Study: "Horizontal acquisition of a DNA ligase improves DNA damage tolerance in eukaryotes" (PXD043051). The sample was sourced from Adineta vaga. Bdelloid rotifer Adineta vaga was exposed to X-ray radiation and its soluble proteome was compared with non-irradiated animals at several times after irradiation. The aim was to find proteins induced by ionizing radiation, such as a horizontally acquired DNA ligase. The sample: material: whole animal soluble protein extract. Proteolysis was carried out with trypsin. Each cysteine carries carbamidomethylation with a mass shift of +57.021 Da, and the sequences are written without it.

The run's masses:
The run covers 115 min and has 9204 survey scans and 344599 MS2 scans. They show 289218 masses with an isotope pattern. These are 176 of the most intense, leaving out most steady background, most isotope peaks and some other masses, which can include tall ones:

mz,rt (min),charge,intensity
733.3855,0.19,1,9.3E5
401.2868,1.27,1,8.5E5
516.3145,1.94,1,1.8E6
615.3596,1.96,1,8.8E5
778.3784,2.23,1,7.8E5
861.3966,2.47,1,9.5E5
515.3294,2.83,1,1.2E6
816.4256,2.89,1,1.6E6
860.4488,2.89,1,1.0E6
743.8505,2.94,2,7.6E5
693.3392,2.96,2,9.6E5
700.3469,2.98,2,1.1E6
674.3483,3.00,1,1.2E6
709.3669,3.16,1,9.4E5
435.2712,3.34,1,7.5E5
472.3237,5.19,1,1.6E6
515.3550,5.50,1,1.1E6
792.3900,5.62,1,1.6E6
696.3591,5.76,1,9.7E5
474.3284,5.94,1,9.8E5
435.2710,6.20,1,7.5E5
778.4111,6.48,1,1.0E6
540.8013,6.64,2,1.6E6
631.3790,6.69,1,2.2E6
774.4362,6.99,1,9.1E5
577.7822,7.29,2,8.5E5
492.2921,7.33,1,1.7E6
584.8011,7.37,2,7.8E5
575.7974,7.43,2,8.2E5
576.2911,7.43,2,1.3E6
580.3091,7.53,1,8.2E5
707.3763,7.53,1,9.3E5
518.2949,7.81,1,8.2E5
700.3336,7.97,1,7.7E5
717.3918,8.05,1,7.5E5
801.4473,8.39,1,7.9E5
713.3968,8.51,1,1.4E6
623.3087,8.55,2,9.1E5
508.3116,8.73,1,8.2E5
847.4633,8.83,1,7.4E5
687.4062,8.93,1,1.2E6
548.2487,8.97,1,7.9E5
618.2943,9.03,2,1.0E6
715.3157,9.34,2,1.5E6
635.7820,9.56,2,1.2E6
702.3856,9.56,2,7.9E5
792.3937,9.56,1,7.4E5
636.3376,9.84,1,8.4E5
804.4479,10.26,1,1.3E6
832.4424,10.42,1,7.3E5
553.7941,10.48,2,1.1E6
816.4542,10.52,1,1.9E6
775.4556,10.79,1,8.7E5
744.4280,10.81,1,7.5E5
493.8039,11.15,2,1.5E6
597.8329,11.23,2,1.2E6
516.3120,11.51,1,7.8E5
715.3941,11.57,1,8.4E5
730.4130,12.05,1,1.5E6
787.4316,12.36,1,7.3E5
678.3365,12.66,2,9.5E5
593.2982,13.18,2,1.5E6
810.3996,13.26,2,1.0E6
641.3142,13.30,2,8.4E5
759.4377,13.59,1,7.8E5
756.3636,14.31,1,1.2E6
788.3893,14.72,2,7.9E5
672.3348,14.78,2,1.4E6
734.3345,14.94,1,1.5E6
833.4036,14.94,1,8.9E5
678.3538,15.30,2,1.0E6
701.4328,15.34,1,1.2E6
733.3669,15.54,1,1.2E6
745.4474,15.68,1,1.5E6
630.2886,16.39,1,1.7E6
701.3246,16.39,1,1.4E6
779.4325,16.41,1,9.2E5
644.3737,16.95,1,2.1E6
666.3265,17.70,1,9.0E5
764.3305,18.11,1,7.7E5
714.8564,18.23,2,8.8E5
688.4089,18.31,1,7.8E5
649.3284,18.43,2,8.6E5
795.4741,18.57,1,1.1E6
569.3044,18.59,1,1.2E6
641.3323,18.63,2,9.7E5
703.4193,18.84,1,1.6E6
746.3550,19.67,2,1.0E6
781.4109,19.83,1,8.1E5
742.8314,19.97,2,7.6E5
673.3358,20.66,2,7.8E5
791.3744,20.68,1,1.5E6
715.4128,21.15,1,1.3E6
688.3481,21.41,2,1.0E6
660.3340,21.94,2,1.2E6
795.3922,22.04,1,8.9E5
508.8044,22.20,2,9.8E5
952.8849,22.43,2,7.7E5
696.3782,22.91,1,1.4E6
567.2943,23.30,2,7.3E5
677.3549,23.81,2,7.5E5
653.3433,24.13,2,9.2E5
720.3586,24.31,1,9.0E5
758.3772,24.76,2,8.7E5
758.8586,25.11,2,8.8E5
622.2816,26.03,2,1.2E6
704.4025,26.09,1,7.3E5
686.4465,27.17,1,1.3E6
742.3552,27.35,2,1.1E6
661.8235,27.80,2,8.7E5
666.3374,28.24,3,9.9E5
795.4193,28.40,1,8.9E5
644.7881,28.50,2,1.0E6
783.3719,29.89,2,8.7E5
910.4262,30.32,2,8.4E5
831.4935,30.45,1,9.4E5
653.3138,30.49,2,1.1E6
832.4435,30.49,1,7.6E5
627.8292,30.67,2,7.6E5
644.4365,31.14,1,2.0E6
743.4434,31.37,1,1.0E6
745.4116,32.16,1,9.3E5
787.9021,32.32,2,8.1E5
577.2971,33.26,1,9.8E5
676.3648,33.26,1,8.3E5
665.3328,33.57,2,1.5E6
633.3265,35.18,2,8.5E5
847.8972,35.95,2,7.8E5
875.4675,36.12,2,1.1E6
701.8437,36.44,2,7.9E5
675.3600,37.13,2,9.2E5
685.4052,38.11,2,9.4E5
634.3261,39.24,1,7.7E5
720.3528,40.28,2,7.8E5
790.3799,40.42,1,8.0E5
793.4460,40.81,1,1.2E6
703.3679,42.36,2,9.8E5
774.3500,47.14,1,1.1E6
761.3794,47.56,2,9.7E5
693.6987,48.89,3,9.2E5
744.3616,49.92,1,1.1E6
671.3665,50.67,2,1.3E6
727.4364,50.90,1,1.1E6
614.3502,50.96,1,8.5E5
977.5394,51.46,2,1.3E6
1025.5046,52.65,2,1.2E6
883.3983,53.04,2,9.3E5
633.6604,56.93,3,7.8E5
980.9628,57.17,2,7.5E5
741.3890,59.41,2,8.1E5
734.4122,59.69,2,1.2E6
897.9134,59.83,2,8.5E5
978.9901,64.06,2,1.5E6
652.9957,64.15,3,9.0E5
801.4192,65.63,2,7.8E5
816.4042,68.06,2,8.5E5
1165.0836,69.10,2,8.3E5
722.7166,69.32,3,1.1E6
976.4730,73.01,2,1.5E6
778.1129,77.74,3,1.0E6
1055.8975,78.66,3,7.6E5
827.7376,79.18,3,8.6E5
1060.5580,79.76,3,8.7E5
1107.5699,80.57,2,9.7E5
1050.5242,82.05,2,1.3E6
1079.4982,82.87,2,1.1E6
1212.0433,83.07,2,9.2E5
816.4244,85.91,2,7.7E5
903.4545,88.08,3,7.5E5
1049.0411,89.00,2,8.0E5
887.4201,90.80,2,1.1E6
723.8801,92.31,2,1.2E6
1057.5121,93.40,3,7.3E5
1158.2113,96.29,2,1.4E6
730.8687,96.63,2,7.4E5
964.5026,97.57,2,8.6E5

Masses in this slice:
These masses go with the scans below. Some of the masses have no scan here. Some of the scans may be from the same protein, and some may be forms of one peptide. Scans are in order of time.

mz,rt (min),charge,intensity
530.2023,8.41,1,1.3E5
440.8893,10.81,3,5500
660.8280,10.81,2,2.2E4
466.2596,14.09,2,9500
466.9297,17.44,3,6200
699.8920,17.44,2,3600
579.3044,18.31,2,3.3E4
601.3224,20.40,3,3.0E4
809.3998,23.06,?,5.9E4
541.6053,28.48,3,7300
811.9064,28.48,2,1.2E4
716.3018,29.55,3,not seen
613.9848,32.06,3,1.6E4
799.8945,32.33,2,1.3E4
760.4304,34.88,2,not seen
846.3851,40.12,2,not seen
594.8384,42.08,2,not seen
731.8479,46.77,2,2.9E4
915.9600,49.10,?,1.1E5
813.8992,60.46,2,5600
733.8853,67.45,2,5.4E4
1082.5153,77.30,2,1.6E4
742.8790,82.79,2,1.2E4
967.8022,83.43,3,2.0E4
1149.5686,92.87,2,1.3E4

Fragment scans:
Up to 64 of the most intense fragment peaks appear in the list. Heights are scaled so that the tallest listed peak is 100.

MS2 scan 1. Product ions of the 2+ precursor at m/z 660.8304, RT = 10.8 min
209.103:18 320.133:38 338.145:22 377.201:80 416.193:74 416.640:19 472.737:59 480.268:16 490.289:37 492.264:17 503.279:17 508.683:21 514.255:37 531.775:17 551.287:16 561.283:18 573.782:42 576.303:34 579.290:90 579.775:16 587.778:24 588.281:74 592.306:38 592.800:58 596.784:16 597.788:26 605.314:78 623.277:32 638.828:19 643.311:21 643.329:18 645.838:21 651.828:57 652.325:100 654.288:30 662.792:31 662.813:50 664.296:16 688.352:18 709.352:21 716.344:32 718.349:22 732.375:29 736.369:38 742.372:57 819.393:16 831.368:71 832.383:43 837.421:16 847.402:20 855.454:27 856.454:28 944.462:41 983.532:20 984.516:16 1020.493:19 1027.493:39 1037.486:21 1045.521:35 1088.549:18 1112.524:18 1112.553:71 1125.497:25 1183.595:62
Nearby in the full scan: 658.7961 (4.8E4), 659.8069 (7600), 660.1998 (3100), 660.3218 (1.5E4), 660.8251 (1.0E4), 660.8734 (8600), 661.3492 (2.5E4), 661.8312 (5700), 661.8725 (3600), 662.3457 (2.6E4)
Assigned peaks: {"209.103": "b2", "320.133": "b3-18", "338.145": "b3", "377.201": "y3", "416.193": "b7^2", "472.737": "b8^2", "490.289": "y4", "492.264": "y8^2", "514.255": "b9-18^2", "561.283": "b5-18", "579.290": "b5", "587.778": "b10^2", "588.281": "y5-17", "592.306": "y10^2", "605.314": "y5", "651.828": "precursor-18^2", "652.325": "precursor-17^2", "688.352": "a6", "716.344": "b6", "742.372": "y6", "831.368": "b7", "855.454": "y7", "856.454": "y7 iso1", "944.462": "b8", "983.532": "y8", "1027.493": "b9-18", "1045.521": "b9", "1112.553": "y9", "1183.595": "y10"}
Peptide call: HAEQIHDLTEK
Estimated probability: 90%
Competing matches: HAEQLHDLTEK, probability 10%
The sequence fits with Ile and with Leu.
From: a variant or close relative of Uncharacterized protein (EDS130_LOCUS3200, A0A813QLT7, Adineta ricciae)

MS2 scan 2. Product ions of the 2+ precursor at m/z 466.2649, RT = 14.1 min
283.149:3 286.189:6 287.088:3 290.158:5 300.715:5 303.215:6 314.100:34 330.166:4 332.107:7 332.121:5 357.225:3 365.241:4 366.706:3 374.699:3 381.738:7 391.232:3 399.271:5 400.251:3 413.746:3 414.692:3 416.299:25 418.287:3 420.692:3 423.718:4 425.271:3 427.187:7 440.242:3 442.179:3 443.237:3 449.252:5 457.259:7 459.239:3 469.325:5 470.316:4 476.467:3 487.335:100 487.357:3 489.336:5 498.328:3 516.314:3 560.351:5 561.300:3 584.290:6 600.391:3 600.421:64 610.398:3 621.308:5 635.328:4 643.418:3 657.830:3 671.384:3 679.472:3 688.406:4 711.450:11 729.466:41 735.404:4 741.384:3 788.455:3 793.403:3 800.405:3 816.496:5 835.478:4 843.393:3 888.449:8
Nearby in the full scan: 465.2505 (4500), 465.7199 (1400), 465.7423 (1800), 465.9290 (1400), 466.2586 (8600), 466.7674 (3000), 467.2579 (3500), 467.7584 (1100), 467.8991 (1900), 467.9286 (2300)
Assigned peaks: {"286.189": "y2-17", "300.715": "y5^2", "303.215": "y2", "314.100": "b3-18", "330.166": "SEL internal", "332.107": "b3", "399.271": "y3-17", "416.299": "y3", "427.187": "b4-18", "457.259": "precursor-18^2", "469.325": "y4-18", "487.335": "y4", "600.421": "y5", "711.450": "y6-18", "729.466": "y6", "816.496": "y7"}
Peptide call: DSELALKR
Estimated probability: 99%
From: Uncharacterized protein (EDS130_LOCUS3200, A0A813QLT7, Adineta ricciae)

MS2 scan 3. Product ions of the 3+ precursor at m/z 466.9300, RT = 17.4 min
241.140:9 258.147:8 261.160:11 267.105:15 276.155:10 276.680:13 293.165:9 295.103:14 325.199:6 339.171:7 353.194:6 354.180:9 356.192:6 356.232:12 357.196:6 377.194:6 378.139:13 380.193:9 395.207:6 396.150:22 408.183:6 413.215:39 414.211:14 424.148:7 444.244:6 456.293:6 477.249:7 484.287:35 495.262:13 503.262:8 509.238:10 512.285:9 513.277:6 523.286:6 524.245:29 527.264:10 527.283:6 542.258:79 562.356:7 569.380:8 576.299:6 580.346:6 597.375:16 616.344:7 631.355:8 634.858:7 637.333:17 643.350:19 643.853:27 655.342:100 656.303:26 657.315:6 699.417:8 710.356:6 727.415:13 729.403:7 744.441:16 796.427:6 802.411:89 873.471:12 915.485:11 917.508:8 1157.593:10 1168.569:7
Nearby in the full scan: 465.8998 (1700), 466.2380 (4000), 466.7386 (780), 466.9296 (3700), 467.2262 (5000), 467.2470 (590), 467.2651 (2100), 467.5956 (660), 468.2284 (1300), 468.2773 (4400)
Assigned peaks: no assignments
Peptide call: none found

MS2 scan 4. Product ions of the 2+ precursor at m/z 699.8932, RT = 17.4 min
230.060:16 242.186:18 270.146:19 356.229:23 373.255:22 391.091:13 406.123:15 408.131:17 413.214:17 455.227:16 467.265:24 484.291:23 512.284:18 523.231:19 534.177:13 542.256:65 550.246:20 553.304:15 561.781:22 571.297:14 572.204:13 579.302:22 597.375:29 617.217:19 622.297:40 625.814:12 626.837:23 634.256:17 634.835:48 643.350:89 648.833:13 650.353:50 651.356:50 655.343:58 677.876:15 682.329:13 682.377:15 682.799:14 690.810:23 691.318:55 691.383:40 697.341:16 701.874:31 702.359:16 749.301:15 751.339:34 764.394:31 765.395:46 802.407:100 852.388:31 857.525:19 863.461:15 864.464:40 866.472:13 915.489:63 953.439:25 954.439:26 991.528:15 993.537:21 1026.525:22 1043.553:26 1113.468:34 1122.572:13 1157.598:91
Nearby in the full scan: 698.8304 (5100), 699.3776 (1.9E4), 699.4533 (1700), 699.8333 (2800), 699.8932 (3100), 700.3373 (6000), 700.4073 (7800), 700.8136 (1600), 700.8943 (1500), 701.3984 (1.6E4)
Assigned peaks: no assignments
Peptide call: none found

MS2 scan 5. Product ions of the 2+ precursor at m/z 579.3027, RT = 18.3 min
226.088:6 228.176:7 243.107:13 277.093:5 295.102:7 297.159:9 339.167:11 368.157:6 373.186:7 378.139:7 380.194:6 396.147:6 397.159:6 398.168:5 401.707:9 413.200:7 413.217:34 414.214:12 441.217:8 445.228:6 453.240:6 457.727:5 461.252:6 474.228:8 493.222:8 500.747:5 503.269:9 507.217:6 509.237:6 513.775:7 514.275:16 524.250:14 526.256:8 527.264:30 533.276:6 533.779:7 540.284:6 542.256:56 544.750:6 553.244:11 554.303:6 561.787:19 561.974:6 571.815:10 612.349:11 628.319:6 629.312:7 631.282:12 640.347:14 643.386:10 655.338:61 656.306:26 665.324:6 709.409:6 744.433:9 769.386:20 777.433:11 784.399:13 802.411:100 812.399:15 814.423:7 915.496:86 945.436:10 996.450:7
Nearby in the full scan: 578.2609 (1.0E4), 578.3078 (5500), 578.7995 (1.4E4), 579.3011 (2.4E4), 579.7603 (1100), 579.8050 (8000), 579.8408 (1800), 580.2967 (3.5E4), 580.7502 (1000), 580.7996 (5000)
Assigned peaks: no assignments
Peptide call: none found

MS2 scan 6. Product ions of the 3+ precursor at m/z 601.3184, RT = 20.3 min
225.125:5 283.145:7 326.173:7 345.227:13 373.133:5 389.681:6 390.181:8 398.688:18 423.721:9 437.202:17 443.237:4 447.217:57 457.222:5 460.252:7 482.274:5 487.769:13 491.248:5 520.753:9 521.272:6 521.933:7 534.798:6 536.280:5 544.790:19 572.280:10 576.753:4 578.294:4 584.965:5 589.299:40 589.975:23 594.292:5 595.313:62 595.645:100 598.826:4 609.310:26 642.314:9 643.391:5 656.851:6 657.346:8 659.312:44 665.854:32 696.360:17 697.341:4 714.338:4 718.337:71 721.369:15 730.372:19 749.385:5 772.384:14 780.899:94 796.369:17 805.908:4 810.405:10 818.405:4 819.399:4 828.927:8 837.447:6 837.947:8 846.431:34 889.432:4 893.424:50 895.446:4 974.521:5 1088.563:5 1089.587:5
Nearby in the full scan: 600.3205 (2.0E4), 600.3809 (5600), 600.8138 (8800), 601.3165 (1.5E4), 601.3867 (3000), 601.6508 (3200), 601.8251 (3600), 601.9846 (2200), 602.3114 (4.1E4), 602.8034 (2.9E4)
Assigned peaks: {"225.125": "b2-17", "326.173": "b3-17", "345.227": "y3", "423.721": "y7^2", "460.252": "y4", "487.769": "y8^2", "536.280": "y9-17^2", "544.790": "y9^2", "589.299": "y5", "595.313": "precursor-18^3", "595.645": "precursor-17^3", "609.310": "y10^2", "656.851": "y11-18^2", "657.346": "y11-17^2", "665.854": "y11^2", "696.360": "b6-18", "697.341": "b6-17", "718.337": "y6", "721.369": "y12-18^2", "730.372": "y12^2", "772.384": "y13-17^2", "780.899": "y13^2", "805.908": "b14-17^2", "810.405": "b7-18", "828.927": "y14-17^2", "837.447": "y14^2", "837.947": "y14^2 iso1", "846.431": "y7", "974.521": "y8", "1088.563": "y9"}
Peptide call: QLTELENKKEEDVAR
Estimated probability: 99%
From: Uncharacterized protein (EDS130_LOCUS3200, A0A813QLT7, Adineta ricciae)

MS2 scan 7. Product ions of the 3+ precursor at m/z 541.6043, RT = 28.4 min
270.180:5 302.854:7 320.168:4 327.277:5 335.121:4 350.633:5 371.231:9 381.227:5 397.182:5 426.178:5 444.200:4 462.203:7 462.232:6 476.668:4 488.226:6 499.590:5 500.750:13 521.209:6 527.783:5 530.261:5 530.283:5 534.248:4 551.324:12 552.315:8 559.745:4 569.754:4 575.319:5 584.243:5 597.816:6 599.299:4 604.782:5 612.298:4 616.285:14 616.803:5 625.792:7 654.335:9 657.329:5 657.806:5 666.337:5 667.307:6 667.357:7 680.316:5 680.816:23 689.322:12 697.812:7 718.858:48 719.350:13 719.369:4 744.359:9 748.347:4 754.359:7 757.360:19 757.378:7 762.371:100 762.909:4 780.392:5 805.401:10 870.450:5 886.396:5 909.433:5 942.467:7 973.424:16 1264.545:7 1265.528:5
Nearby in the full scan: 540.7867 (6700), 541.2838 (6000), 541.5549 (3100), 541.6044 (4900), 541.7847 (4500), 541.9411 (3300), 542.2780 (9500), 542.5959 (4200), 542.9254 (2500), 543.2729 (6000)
Assigned peaks: {"371.231": "y3-17", "551.324": "y4", "654.335": "y10^2", "718.858": "y11^2", "762.371": "y12^2", "780.392": "y6", "909.433": "y7"}
Peptide call: VSELREENDYQLK
Estimated probability: 99%
From: Uncharacterized protein (EDS130_LOCUS3200, A0A813QLT7, Adineta ricciae)

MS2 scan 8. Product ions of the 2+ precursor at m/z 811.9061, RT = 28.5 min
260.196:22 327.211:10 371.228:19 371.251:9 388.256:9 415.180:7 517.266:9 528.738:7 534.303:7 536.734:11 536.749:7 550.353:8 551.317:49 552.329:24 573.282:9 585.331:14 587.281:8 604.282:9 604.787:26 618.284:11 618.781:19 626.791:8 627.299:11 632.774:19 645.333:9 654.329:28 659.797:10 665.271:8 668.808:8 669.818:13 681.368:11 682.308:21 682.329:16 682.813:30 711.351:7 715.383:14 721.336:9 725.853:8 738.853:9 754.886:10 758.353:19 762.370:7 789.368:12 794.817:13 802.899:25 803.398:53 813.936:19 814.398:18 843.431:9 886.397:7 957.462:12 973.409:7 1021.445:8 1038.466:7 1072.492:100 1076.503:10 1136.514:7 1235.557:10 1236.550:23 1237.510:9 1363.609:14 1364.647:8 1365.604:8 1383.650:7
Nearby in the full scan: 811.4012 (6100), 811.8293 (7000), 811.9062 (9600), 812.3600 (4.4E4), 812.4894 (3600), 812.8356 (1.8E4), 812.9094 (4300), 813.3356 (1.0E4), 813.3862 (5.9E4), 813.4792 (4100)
The same neutral mass as scan 7, in a different charge state and at about the same time. Recurring here: scan 7's y4, y10^2 and y12^2.
Assigned peaks: {"260.196": "y2", "371.228": "y3-17", "388.256": "y3", "536.749": "b9^2", "551.317": "y4", "585.331": "b5", "618.284": "b10^2", "645.333": "y10-18^2", "654.329": "y10^2", "682.308": "b11^2", "682.813": "b11^2 iso1", "738.853": "b12^2", "762.370": "y12^2", "802.899": "precursor-18^2", "803.398": "precursor-17^2", "843.431": "b7", "957.462": "b8", "1021.445": "y8-17", "1038.466": "y8", "1072.492": "b9", "1235.557": "b10", "1363.609": "b11"}
Peptide call: VSELREENDYQLK
Estimated probability: 99%
From: Uncharacterized protein (EDS130_LOCUS3200, A0A813QLT7, Adineta ricciae)

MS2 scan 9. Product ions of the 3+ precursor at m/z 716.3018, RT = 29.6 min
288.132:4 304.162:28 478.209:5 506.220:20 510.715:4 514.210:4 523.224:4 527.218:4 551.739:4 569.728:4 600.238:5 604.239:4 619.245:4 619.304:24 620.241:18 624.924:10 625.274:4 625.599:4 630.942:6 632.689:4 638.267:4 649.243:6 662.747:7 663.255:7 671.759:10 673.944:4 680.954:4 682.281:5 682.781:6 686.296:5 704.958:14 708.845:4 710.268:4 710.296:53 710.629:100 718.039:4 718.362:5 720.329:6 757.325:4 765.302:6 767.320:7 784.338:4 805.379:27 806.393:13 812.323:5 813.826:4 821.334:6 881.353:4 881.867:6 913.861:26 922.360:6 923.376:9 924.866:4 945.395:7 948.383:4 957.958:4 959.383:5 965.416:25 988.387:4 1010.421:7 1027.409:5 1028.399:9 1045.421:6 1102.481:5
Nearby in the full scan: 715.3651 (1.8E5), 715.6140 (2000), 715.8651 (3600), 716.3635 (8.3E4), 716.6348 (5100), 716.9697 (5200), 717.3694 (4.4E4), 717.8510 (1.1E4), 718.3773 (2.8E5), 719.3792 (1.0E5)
Assigned peaks: no assignments
Peptide call: unidentified

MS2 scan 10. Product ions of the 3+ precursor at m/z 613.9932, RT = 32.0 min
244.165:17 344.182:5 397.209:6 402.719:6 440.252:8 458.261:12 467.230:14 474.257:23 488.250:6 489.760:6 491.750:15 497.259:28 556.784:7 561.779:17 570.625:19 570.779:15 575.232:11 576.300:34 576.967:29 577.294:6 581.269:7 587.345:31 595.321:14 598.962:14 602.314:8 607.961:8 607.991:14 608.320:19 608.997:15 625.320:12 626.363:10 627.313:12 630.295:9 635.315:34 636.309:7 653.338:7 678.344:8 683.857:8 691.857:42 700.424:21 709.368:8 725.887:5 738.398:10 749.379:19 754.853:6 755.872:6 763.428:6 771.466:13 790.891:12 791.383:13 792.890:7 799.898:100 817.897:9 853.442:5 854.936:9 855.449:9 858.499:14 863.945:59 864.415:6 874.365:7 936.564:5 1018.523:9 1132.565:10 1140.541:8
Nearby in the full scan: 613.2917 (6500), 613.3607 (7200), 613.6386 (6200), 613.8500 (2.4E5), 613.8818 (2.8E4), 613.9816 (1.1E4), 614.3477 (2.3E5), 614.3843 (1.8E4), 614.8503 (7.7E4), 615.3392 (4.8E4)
Assigned peaks: {"244.165": "y2", "344.182": "ITE internal", "402.719": "b7-18^2", "440.252": "b4-18", "458.261": "b4", "474.257": "y4", "491.750": "b8^2", "561.779": "b10-18^2", "570.779": "b10^2", "576.300": "y15^3", "587.345": "y5", "607.991": "precursor-18^3", "608.320": "precursor-17^3", "627.313": "b11^2", "635.315": "y11^2", "683.857": "b12^2", "691.857": "y12^2", "700.424": "y6", "749.379": "y13^2", "771.466": "y7", "790.891": "y14-18^2", "791.383": "y14-17^2", "799.898": "y14^2", "854.936": "y15-18^2", "858.499": "y8", "863.945": "y15^2", "1018.523": "y9", "1132.565": "y10", "1140.541": "b10"}
Peptide call: IKTDIHNCSALITEPK
Estimated probability: 99%
From: Uncharacterized protein (EDS130_LOCUS3200, A0A813QLT7, Adineta ricciae)

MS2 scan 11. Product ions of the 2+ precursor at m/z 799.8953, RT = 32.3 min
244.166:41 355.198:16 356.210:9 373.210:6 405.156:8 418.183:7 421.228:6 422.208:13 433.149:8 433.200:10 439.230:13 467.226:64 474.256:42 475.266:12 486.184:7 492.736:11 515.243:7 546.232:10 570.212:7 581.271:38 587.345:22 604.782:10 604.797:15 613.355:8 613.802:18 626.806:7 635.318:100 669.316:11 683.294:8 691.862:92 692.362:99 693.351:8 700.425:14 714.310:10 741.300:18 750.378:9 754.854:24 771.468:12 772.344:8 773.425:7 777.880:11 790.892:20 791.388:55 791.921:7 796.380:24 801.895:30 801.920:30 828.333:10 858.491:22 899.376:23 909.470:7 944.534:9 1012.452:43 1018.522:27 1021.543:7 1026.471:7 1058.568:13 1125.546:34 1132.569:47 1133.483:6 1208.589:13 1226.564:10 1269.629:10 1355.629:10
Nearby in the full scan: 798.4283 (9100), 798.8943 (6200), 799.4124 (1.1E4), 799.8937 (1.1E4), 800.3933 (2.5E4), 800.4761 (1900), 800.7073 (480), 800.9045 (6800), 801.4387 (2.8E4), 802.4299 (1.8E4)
Relative to scan 10, this peptide measures about 241.18 Da lighter. Recurring here: scan 10's y5, y6, y7, y8, y9, y10, y11^2 and y12^2. Shifted by that mass: that scan's b10 to 899.376 (b8 here).
Assigned peaks: {"244.166": "y2", "355.198": "y3-18", "373.210": "y3", "433.149": "NCSA internal", "439.230": "a4", "467.226": "b4", "474.256": "y4", "581.271": "b5", "587.345": "y5", "604.797": "b11-18^2", "613.802": "b11^2", "626.806": "y11-17^2", "635.318": "y11^2", "669.316": "b12-18^2", "691.862": "y12^2", "692.362": "y12^2 iso1", "700.425": "y6", "741.300": "b6", "771.468": "y7", "790.892": "precursor-18^2", "791.388": "precursor-17^2", "828.333": "b7", "858.491": "y8", "899.376": "b8", "1012.452": "b9", "1018.522": "y9", "1125.546": "b10", "1132.569": "y10", "1208.589": "b11-18", "1269.629": "y11", "1355.629": "b12"}
Peptide call: TDIHNCSALITEPK
Estimated probability: 99%
From: Uncharacterized protein (EDS130_LOCUS3200, A0A813QLT7, Adineta ricciae)

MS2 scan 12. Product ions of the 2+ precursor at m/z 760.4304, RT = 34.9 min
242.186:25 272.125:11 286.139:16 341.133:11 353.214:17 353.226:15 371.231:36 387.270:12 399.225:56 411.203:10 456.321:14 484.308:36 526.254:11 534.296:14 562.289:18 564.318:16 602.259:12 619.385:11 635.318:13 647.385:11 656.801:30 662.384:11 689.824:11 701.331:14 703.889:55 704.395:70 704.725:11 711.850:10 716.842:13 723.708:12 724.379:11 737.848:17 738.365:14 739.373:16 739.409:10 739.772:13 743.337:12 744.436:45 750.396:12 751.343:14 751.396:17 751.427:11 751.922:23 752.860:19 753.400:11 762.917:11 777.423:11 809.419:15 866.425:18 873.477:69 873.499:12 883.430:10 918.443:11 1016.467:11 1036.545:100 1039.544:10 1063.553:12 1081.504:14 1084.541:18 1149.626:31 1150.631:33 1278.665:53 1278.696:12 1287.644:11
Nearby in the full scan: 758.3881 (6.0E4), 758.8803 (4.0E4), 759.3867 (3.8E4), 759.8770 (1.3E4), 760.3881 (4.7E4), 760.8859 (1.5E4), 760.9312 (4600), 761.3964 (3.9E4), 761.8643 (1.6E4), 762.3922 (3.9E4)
Assigned peaks: {"242.186": "b2", "353.214": "b3-18", "371.231": "b3", "387.270": "y3", "456.321": "a4", "484.308": "b4", "534.296": "KEIY internal", "619.385": "a5", "647.385": "b5", "703.889": "y11^2", "704.395": "y11^2 iso1", "744.436": "y6", "751.427": "precursor-18^2", "751.922": "precursor-17^2", "873.477": "y7", "1036.545": "y8", "1149.626": "y9", "1150.631": "y9 iso1", "1278.665": "y10"}
Peptide call: IKEIYETQQIVR
Estimated probability: 99%
From: a variant or close relative of Uncharacterized protein (EDS130_LOCUS3200, A0A813QLT7, Adineta ricciae)

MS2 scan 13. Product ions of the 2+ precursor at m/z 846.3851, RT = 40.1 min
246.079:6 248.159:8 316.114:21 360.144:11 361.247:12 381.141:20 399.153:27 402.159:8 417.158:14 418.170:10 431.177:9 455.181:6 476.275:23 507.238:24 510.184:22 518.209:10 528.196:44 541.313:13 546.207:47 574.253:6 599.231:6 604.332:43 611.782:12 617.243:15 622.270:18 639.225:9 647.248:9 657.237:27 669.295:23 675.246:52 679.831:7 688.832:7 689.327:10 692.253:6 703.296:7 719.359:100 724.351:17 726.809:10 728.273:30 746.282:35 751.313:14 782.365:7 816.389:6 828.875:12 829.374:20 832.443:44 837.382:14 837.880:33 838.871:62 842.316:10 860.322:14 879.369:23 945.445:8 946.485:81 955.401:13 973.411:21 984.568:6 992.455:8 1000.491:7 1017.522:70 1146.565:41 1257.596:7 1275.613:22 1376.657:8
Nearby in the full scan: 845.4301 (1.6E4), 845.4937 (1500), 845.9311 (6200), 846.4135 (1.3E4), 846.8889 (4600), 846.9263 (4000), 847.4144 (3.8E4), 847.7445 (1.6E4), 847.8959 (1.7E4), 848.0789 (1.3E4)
Assigned peaks: {"248.159": "y2", "316.114": "b3", "361.247": "y3", "399.153": "b4-18", "417.158": "b4", "431.177": "ATEE internal", "476.275": "y4", "518.209": "a5", "528.196": "b5-18", "546.207": "b5", "604.332": "y5", "657.237": "b6-18", "675.246": "b6", "679.831": "y12-18^2", "688.832": "y12^2", "689.327": "y12^2 iso1", "719.359": "y6", "724.351": "y13^2", "728.273": "b7-18", "746.282": "b7", "832.443": "y7", "837.382": "precursor-18^2", "837.880": "precursor-17^2", "842.316": "b8-18", "860.322": "b8", "946.485": "y8", "955.401": "b9-18", "973.411": "b9", "1000.491": "y9-17", "1017.522": "y9", "1146.565": "y10", "1257.596": "y11-18", "1275.613": "y11", "1376.657": "y12"}
Peptide call: EDATEEANIDQDITK
Estimated probability: 99%
From: Uncharacterized protein (EDS130_LOCUS3200, A0A813QLT7, Adineta ricciae)

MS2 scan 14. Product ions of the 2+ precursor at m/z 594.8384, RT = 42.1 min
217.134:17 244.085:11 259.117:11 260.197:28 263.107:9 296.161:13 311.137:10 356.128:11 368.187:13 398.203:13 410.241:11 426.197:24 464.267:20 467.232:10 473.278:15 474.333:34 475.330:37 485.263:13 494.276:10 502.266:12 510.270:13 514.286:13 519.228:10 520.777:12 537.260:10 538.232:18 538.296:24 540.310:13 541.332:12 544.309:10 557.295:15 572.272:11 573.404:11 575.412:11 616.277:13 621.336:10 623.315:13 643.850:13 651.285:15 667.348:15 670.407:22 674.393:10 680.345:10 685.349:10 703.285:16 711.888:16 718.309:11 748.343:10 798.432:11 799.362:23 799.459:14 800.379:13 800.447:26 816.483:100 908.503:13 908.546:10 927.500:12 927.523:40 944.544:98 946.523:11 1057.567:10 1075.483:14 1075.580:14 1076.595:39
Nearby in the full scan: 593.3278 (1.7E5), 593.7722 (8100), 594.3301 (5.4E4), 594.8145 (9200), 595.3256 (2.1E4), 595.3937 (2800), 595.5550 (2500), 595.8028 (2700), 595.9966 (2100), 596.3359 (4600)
Assigned peaks: {"217.134": "a2", "260.197": "y2", "464.267": "y8-17^2", "474.333": "y4", "538.296": "y9^2", "573.404": "y5", "616.277": "b5", "670.407": "y6-17", "799.362": "b7-17", "799.459": "y7-17", "816.483": "y7", "927.523": "y8-17", "944.544": "y8", "1057.567": "y9-18", "1075.580": "y9"}
Peptide call: IMQENVTLIK
Estimated probability: 99%
From: Uncharacterized protein (EDS130_LOCUS3200, A0A813QLT7, Adineta ricciae)

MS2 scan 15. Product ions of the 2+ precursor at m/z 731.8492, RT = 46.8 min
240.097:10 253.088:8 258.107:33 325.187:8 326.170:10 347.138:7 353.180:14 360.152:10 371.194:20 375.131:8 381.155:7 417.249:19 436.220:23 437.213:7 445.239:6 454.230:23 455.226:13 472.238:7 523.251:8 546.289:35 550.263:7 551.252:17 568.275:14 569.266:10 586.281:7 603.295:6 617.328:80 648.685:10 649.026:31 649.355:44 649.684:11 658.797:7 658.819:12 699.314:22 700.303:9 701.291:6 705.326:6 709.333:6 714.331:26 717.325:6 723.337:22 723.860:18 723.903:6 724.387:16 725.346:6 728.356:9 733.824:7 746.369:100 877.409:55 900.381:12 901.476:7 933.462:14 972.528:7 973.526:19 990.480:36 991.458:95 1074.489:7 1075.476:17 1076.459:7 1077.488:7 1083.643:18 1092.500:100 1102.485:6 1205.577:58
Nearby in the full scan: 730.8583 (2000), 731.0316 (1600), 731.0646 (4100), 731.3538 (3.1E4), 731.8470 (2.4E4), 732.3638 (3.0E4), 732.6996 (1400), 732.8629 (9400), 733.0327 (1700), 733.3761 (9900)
Assigned peaks: {"240.097": "b2-18", "258.107": "b2", "347.138": "TNM internal", "353.180": "b3-18", "371.194": "b3", "375.131": "NME internal", "417.249": "y3", "454.230": "b4-18", "472.238": "b4", "546.289": "y4", "568.275": "b5-18", "569.266": "b5-17", "586.281": "b5", "603.295": "y10^2", "617.328": "y5", "658.819": "y11-17^2", "699.314": "b6-18", "700.303": "b6-17", "717.325": "b6", "723.337": "precursor-17^2", "728.356": "y6-18", "746.369": "y6", "877.409": "y7", "900.381": "b8-17", "991.458": "y8", "1074.489": "y9-18", "1075.476": "y9-17", "1092.500": "y9", "1205.577": "y10"}
Peptide call: EQITNMEAELER
Estimated probability: 99%
From: Uncharacterized protein (EDS130_LOCUS3200, A0A813QLT7, Adineta ricciae)

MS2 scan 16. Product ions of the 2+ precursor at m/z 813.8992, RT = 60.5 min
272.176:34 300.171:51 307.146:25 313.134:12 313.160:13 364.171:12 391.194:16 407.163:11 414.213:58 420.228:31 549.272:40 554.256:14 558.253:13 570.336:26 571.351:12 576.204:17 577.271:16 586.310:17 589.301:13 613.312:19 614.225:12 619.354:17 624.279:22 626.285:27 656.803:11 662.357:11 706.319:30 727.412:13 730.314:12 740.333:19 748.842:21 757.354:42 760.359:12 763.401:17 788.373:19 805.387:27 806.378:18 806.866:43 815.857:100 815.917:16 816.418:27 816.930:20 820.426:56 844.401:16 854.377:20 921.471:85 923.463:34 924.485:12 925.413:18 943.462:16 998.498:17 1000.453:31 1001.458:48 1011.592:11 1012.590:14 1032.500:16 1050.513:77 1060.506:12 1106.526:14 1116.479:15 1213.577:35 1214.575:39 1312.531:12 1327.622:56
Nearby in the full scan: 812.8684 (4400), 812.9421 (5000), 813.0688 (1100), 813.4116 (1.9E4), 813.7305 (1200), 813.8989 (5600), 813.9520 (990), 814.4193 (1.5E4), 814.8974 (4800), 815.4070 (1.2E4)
Assigned peaks: {"272.176": "a2", "300.171": "b2", "307.146": "y2", "414.213": "b3", "420.228": "y3", "549.272": "y4", "662.357": "y5", "706.319": "b5", "748.842": "y12-17^2", "757.354": "y12^2", "763.401": "y6", "805.387": "precursor-17^2", "820.426": "y7", "921.471": "y8", "1032.500": "y9-18", "1050.513": "y9", "1060.506": "b9-18", "1213.577": "y10", "1214.575": "y10 iso1", "1327.622": "y11"}
Peptide call: IWNYETGTLEICK
Estimated probability: 99%
From: a variant or close relative of Uncharacterized protein (EDS130_LOCUS3200, A0A813QLT7, Adineta ricciae)

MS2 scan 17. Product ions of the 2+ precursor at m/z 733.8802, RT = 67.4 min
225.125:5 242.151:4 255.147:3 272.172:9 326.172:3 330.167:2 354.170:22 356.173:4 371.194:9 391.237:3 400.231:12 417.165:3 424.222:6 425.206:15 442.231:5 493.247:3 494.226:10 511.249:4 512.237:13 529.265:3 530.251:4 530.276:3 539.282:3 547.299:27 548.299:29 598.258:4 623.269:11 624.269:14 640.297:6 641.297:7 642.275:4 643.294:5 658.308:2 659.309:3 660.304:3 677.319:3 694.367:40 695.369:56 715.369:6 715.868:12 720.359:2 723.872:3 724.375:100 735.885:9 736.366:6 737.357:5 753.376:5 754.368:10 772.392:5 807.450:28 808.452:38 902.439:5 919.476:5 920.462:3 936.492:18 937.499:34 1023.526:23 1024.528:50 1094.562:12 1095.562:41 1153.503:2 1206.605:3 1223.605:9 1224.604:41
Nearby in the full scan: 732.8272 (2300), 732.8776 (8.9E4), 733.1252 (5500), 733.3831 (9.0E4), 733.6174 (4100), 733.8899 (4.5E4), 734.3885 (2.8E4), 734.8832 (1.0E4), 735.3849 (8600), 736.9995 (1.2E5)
Assigned peaks: no assignments
Peptide call: no confident match

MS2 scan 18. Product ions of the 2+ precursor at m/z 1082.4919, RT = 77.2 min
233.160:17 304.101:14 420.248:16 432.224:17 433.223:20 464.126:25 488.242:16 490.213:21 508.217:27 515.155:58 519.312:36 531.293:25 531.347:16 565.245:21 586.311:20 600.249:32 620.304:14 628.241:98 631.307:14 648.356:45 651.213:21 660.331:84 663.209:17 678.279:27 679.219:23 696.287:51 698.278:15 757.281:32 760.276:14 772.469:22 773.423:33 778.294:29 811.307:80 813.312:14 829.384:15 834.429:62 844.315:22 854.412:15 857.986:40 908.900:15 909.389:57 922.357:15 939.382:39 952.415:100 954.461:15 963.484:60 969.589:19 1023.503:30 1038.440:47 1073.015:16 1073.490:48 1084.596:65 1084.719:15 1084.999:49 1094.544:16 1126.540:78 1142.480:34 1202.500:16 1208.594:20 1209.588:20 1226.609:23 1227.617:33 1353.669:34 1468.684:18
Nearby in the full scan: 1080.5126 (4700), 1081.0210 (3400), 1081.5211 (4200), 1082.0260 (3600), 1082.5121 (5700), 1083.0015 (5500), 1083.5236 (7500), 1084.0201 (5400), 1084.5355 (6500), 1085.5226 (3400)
Assigned peaks: {"464.126": "CGMD internal", "490.213": "b4-18", "508.217": "b4", "565.245": "b5", "678.279": "b6-18", "696.287": "b6", "811.307": "b7", "908.900": "y16^2", "939.382": "b9", "952.415": "y17^2", "1073.490": "precursor-18^2", "1208.594": "y10-17", "1209.588": "y10-17 iso1", "1353.669": "y12", "1468.684": "y13"}
Peptide call: LFSCGMDGAIYEWEVATSK
Estimated probability: 90%
From: Uncharacterized protein (EDS130_LOCUS3200, A0A813QLT7, Adineta ricciae)

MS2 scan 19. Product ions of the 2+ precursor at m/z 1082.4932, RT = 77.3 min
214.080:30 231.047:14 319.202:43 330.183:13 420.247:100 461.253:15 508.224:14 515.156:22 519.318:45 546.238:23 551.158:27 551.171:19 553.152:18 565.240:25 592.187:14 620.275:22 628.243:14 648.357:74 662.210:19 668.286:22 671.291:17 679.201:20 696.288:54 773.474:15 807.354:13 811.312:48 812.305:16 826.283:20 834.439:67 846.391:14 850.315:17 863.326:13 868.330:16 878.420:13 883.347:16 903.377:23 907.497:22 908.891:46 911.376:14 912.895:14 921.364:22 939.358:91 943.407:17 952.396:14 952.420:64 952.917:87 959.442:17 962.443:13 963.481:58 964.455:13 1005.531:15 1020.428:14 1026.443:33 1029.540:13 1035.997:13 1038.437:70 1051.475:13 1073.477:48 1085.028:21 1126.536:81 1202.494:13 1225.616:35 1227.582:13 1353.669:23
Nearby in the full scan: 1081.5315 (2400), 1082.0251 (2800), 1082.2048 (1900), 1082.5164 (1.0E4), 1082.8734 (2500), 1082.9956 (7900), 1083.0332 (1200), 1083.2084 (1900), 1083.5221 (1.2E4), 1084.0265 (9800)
The same precursor as scan 18 and at about the same time. The peaks in common include that scan's b4, b5, b6, b7, y12, y16^2 and y17^2.
Assigned peaks: {"330.183": "b3-18", "508.224": "b4", "565.240": "b5", "668.286": "a6", "696.288": "b6", "811.312": "b7", "850.315": "b8-18", "868.330": "b8", "908.891": "y16^2", "911.376": "a9", "921.364": "b9-18", "939.358": "b9", "943.407": "y17-18^2", "952.420": "y17^2", "952.917": "y17^2 iso1", "1073.477": "precursor-18^2", "1225.616": "y10", "1353.669": "y12"}
Peptide call: LFSCGMDGAIYEWEVATSK
Estimated probability: 90%
From: Uncharacterized protein (EDS130_LOCUS3200, A0A813QLT7, Adineta ricciae)

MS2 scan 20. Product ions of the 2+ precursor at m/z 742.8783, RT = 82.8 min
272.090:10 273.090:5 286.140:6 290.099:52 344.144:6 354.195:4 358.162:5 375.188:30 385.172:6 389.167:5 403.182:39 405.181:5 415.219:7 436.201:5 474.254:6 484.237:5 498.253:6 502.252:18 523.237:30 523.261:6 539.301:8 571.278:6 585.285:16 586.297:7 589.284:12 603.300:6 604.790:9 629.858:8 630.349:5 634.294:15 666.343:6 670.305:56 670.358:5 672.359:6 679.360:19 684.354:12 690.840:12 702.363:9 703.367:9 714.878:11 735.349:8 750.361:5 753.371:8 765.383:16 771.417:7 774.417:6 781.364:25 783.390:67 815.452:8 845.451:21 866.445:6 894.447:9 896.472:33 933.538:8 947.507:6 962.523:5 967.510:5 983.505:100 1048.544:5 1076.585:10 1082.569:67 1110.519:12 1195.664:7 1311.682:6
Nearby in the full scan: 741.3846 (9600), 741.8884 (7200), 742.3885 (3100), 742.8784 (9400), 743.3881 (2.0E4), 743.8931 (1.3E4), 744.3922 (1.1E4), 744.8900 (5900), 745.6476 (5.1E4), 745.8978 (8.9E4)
Assigned peaks: {"272.090": "b3-18", "290.099": "b3", "375.188": "a4", "385.172": "b4-18", "403.182": "b4", "415.219": "SDIV internal", "436.201": "y4", "474.254": "a5", "484.237": "b5-18", "502.252": "b5", "523.237": "y5", "571.278": "b6-18", "589.284": "b6", "670.305": "y6", "684.354": "b7-18", "702.363": "b7", "765.383": "y7-18", "783.390": "y7", "815.452": "b8", "896.472": "y8", "962.523": "b9", "983.505": "y9", "1082.569": "y10", "1195.664": "y11"}
Peptide call: SSDIVSLLFSSDSK
Estimated probability: 99%
From: a variant or close relative of Uncharacterized protein (EDS130_LOCUS3200, A0A813QLT7, Adineta ricciae)

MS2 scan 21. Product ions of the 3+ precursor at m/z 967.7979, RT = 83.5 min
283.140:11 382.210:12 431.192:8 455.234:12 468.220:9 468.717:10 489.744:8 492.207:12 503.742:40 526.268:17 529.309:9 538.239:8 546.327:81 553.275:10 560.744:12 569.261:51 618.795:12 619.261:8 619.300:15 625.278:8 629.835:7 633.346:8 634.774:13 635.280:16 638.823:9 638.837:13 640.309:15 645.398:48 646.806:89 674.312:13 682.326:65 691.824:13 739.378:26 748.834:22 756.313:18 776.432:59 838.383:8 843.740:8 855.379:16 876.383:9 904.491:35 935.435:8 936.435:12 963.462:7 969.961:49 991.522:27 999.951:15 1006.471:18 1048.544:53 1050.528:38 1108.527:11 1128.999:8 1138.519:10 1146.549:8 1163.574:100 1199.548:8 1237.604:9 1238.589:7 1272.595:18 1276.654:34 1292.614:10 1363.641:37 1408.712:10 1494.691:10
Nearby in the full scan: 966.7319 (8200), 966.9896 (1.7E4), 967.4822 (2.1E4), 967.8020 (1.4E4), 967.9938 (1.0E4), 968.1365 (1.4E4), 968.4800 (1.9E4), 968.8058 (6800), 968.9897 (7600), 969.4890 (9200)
Assigned peaks: no assignments
Peptide call: none found

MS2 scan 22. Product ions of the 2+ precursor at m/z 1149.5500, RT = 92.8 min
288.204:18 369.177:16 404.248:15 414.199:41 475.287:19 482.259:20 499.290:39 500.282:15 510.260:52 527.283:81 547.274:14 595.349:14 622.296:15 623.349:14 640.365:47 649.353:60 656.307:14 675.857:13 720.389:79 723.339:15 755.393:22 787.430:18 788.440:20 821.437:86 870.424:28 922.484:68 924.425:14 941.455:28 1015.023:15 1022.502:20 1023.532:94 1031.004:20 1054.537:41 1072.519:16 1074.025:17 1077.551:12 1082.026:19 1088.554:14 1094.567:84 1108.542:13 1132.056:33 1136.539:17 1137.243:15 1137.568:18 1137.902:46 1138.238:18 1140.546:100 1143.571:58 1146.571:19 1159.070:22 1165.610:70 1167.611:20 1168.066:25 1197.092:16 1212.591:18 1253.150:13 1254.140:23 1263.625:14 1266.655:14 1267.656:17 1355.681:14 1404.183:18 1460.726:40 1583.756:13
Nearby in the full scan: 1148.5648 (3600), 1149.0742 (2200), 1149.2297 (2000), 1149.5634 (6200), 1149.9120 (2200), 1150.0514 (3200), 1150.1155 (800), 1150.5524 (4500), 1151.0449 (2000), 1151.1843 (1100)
Assigned peaks: no assignments
Peptide call: no peptide assigned

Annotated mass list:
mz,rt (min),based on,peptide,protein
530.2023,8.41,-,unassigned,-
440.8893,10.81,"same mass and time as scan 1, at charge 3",HAEQIHDLTEK,a variant or close relative of Uncharacterized protein (A0A813QLT7)
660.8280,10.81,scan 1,HAEQIHDLTEK,a variant or close relative of Uncharacterized protein (A0A813QLT7)
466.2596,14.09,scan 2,DSELALKR,Uncharacterized protein (A0A813QLT7)
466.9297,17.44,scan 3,unassigned,-
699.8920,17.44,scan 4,unassigned,-
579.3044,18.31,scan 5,unassigned,-
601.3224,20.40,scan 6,QLTELENKKEEDVAR,Uncharacterized protein (A0A813QLT7)
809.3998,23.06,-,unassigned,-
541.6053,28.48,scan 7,VSELREENDYQLK,Uncharacterized protein (A0A813QLT7)
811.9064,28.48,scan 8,VSELREENDYQLK,Uncharacterized protein (A0A813QLT7)
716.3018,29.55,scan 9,unassigned,-
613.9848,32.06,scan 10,IKTDIHNCSALITEPK,Uncharacterized protein (A0A813QLT7)
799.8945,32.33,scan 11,TDIHNCSALITEPK,Uncharacterized protein (A0A813QLT7)
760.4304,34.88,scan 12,IKEIYETQQIVR,a variant or close relative of Uncharacterized protein (A0A813QLT7)
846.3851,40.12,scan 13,EDATEEANIDQDITK,Uncharacterized protein (A0A813QLT7)
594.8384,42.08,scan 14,IMQENVTLIK,Uncharacterized protein (A0A813QLT7)
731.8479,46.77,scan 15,EQITNMEAELER,Uncharacterized protein (A0A813QLT7)
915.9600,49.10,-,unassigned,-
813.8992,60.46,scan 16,IWNYETGTLEICK,a variant or close relative of Uncharacterized protein (A0A813QLT7)
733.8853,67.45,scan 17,unassigned,-
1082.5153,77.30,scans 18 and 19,LFSCGMDGAIYEWEVATSK,Uncharacterized protein (A0A813QLT7)
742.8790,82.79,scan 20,SSDIVSLLFSSDSK,a variant or close relative of Uncharacterized protein (A0A813QLT7)
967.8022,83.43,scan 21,unassigned,-
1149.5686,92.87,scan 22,unassigned,-

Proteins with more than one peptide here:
- Scans 1, 2, 6, 7, 8, 10, 11, 12, 13, 14, 15, 16, 18, 19 and 20: 13 peptides of Uncharacterized protein (EDS130_LOCUS3200, A0A813QLT7, Adineta ricciae) or of its close relatives.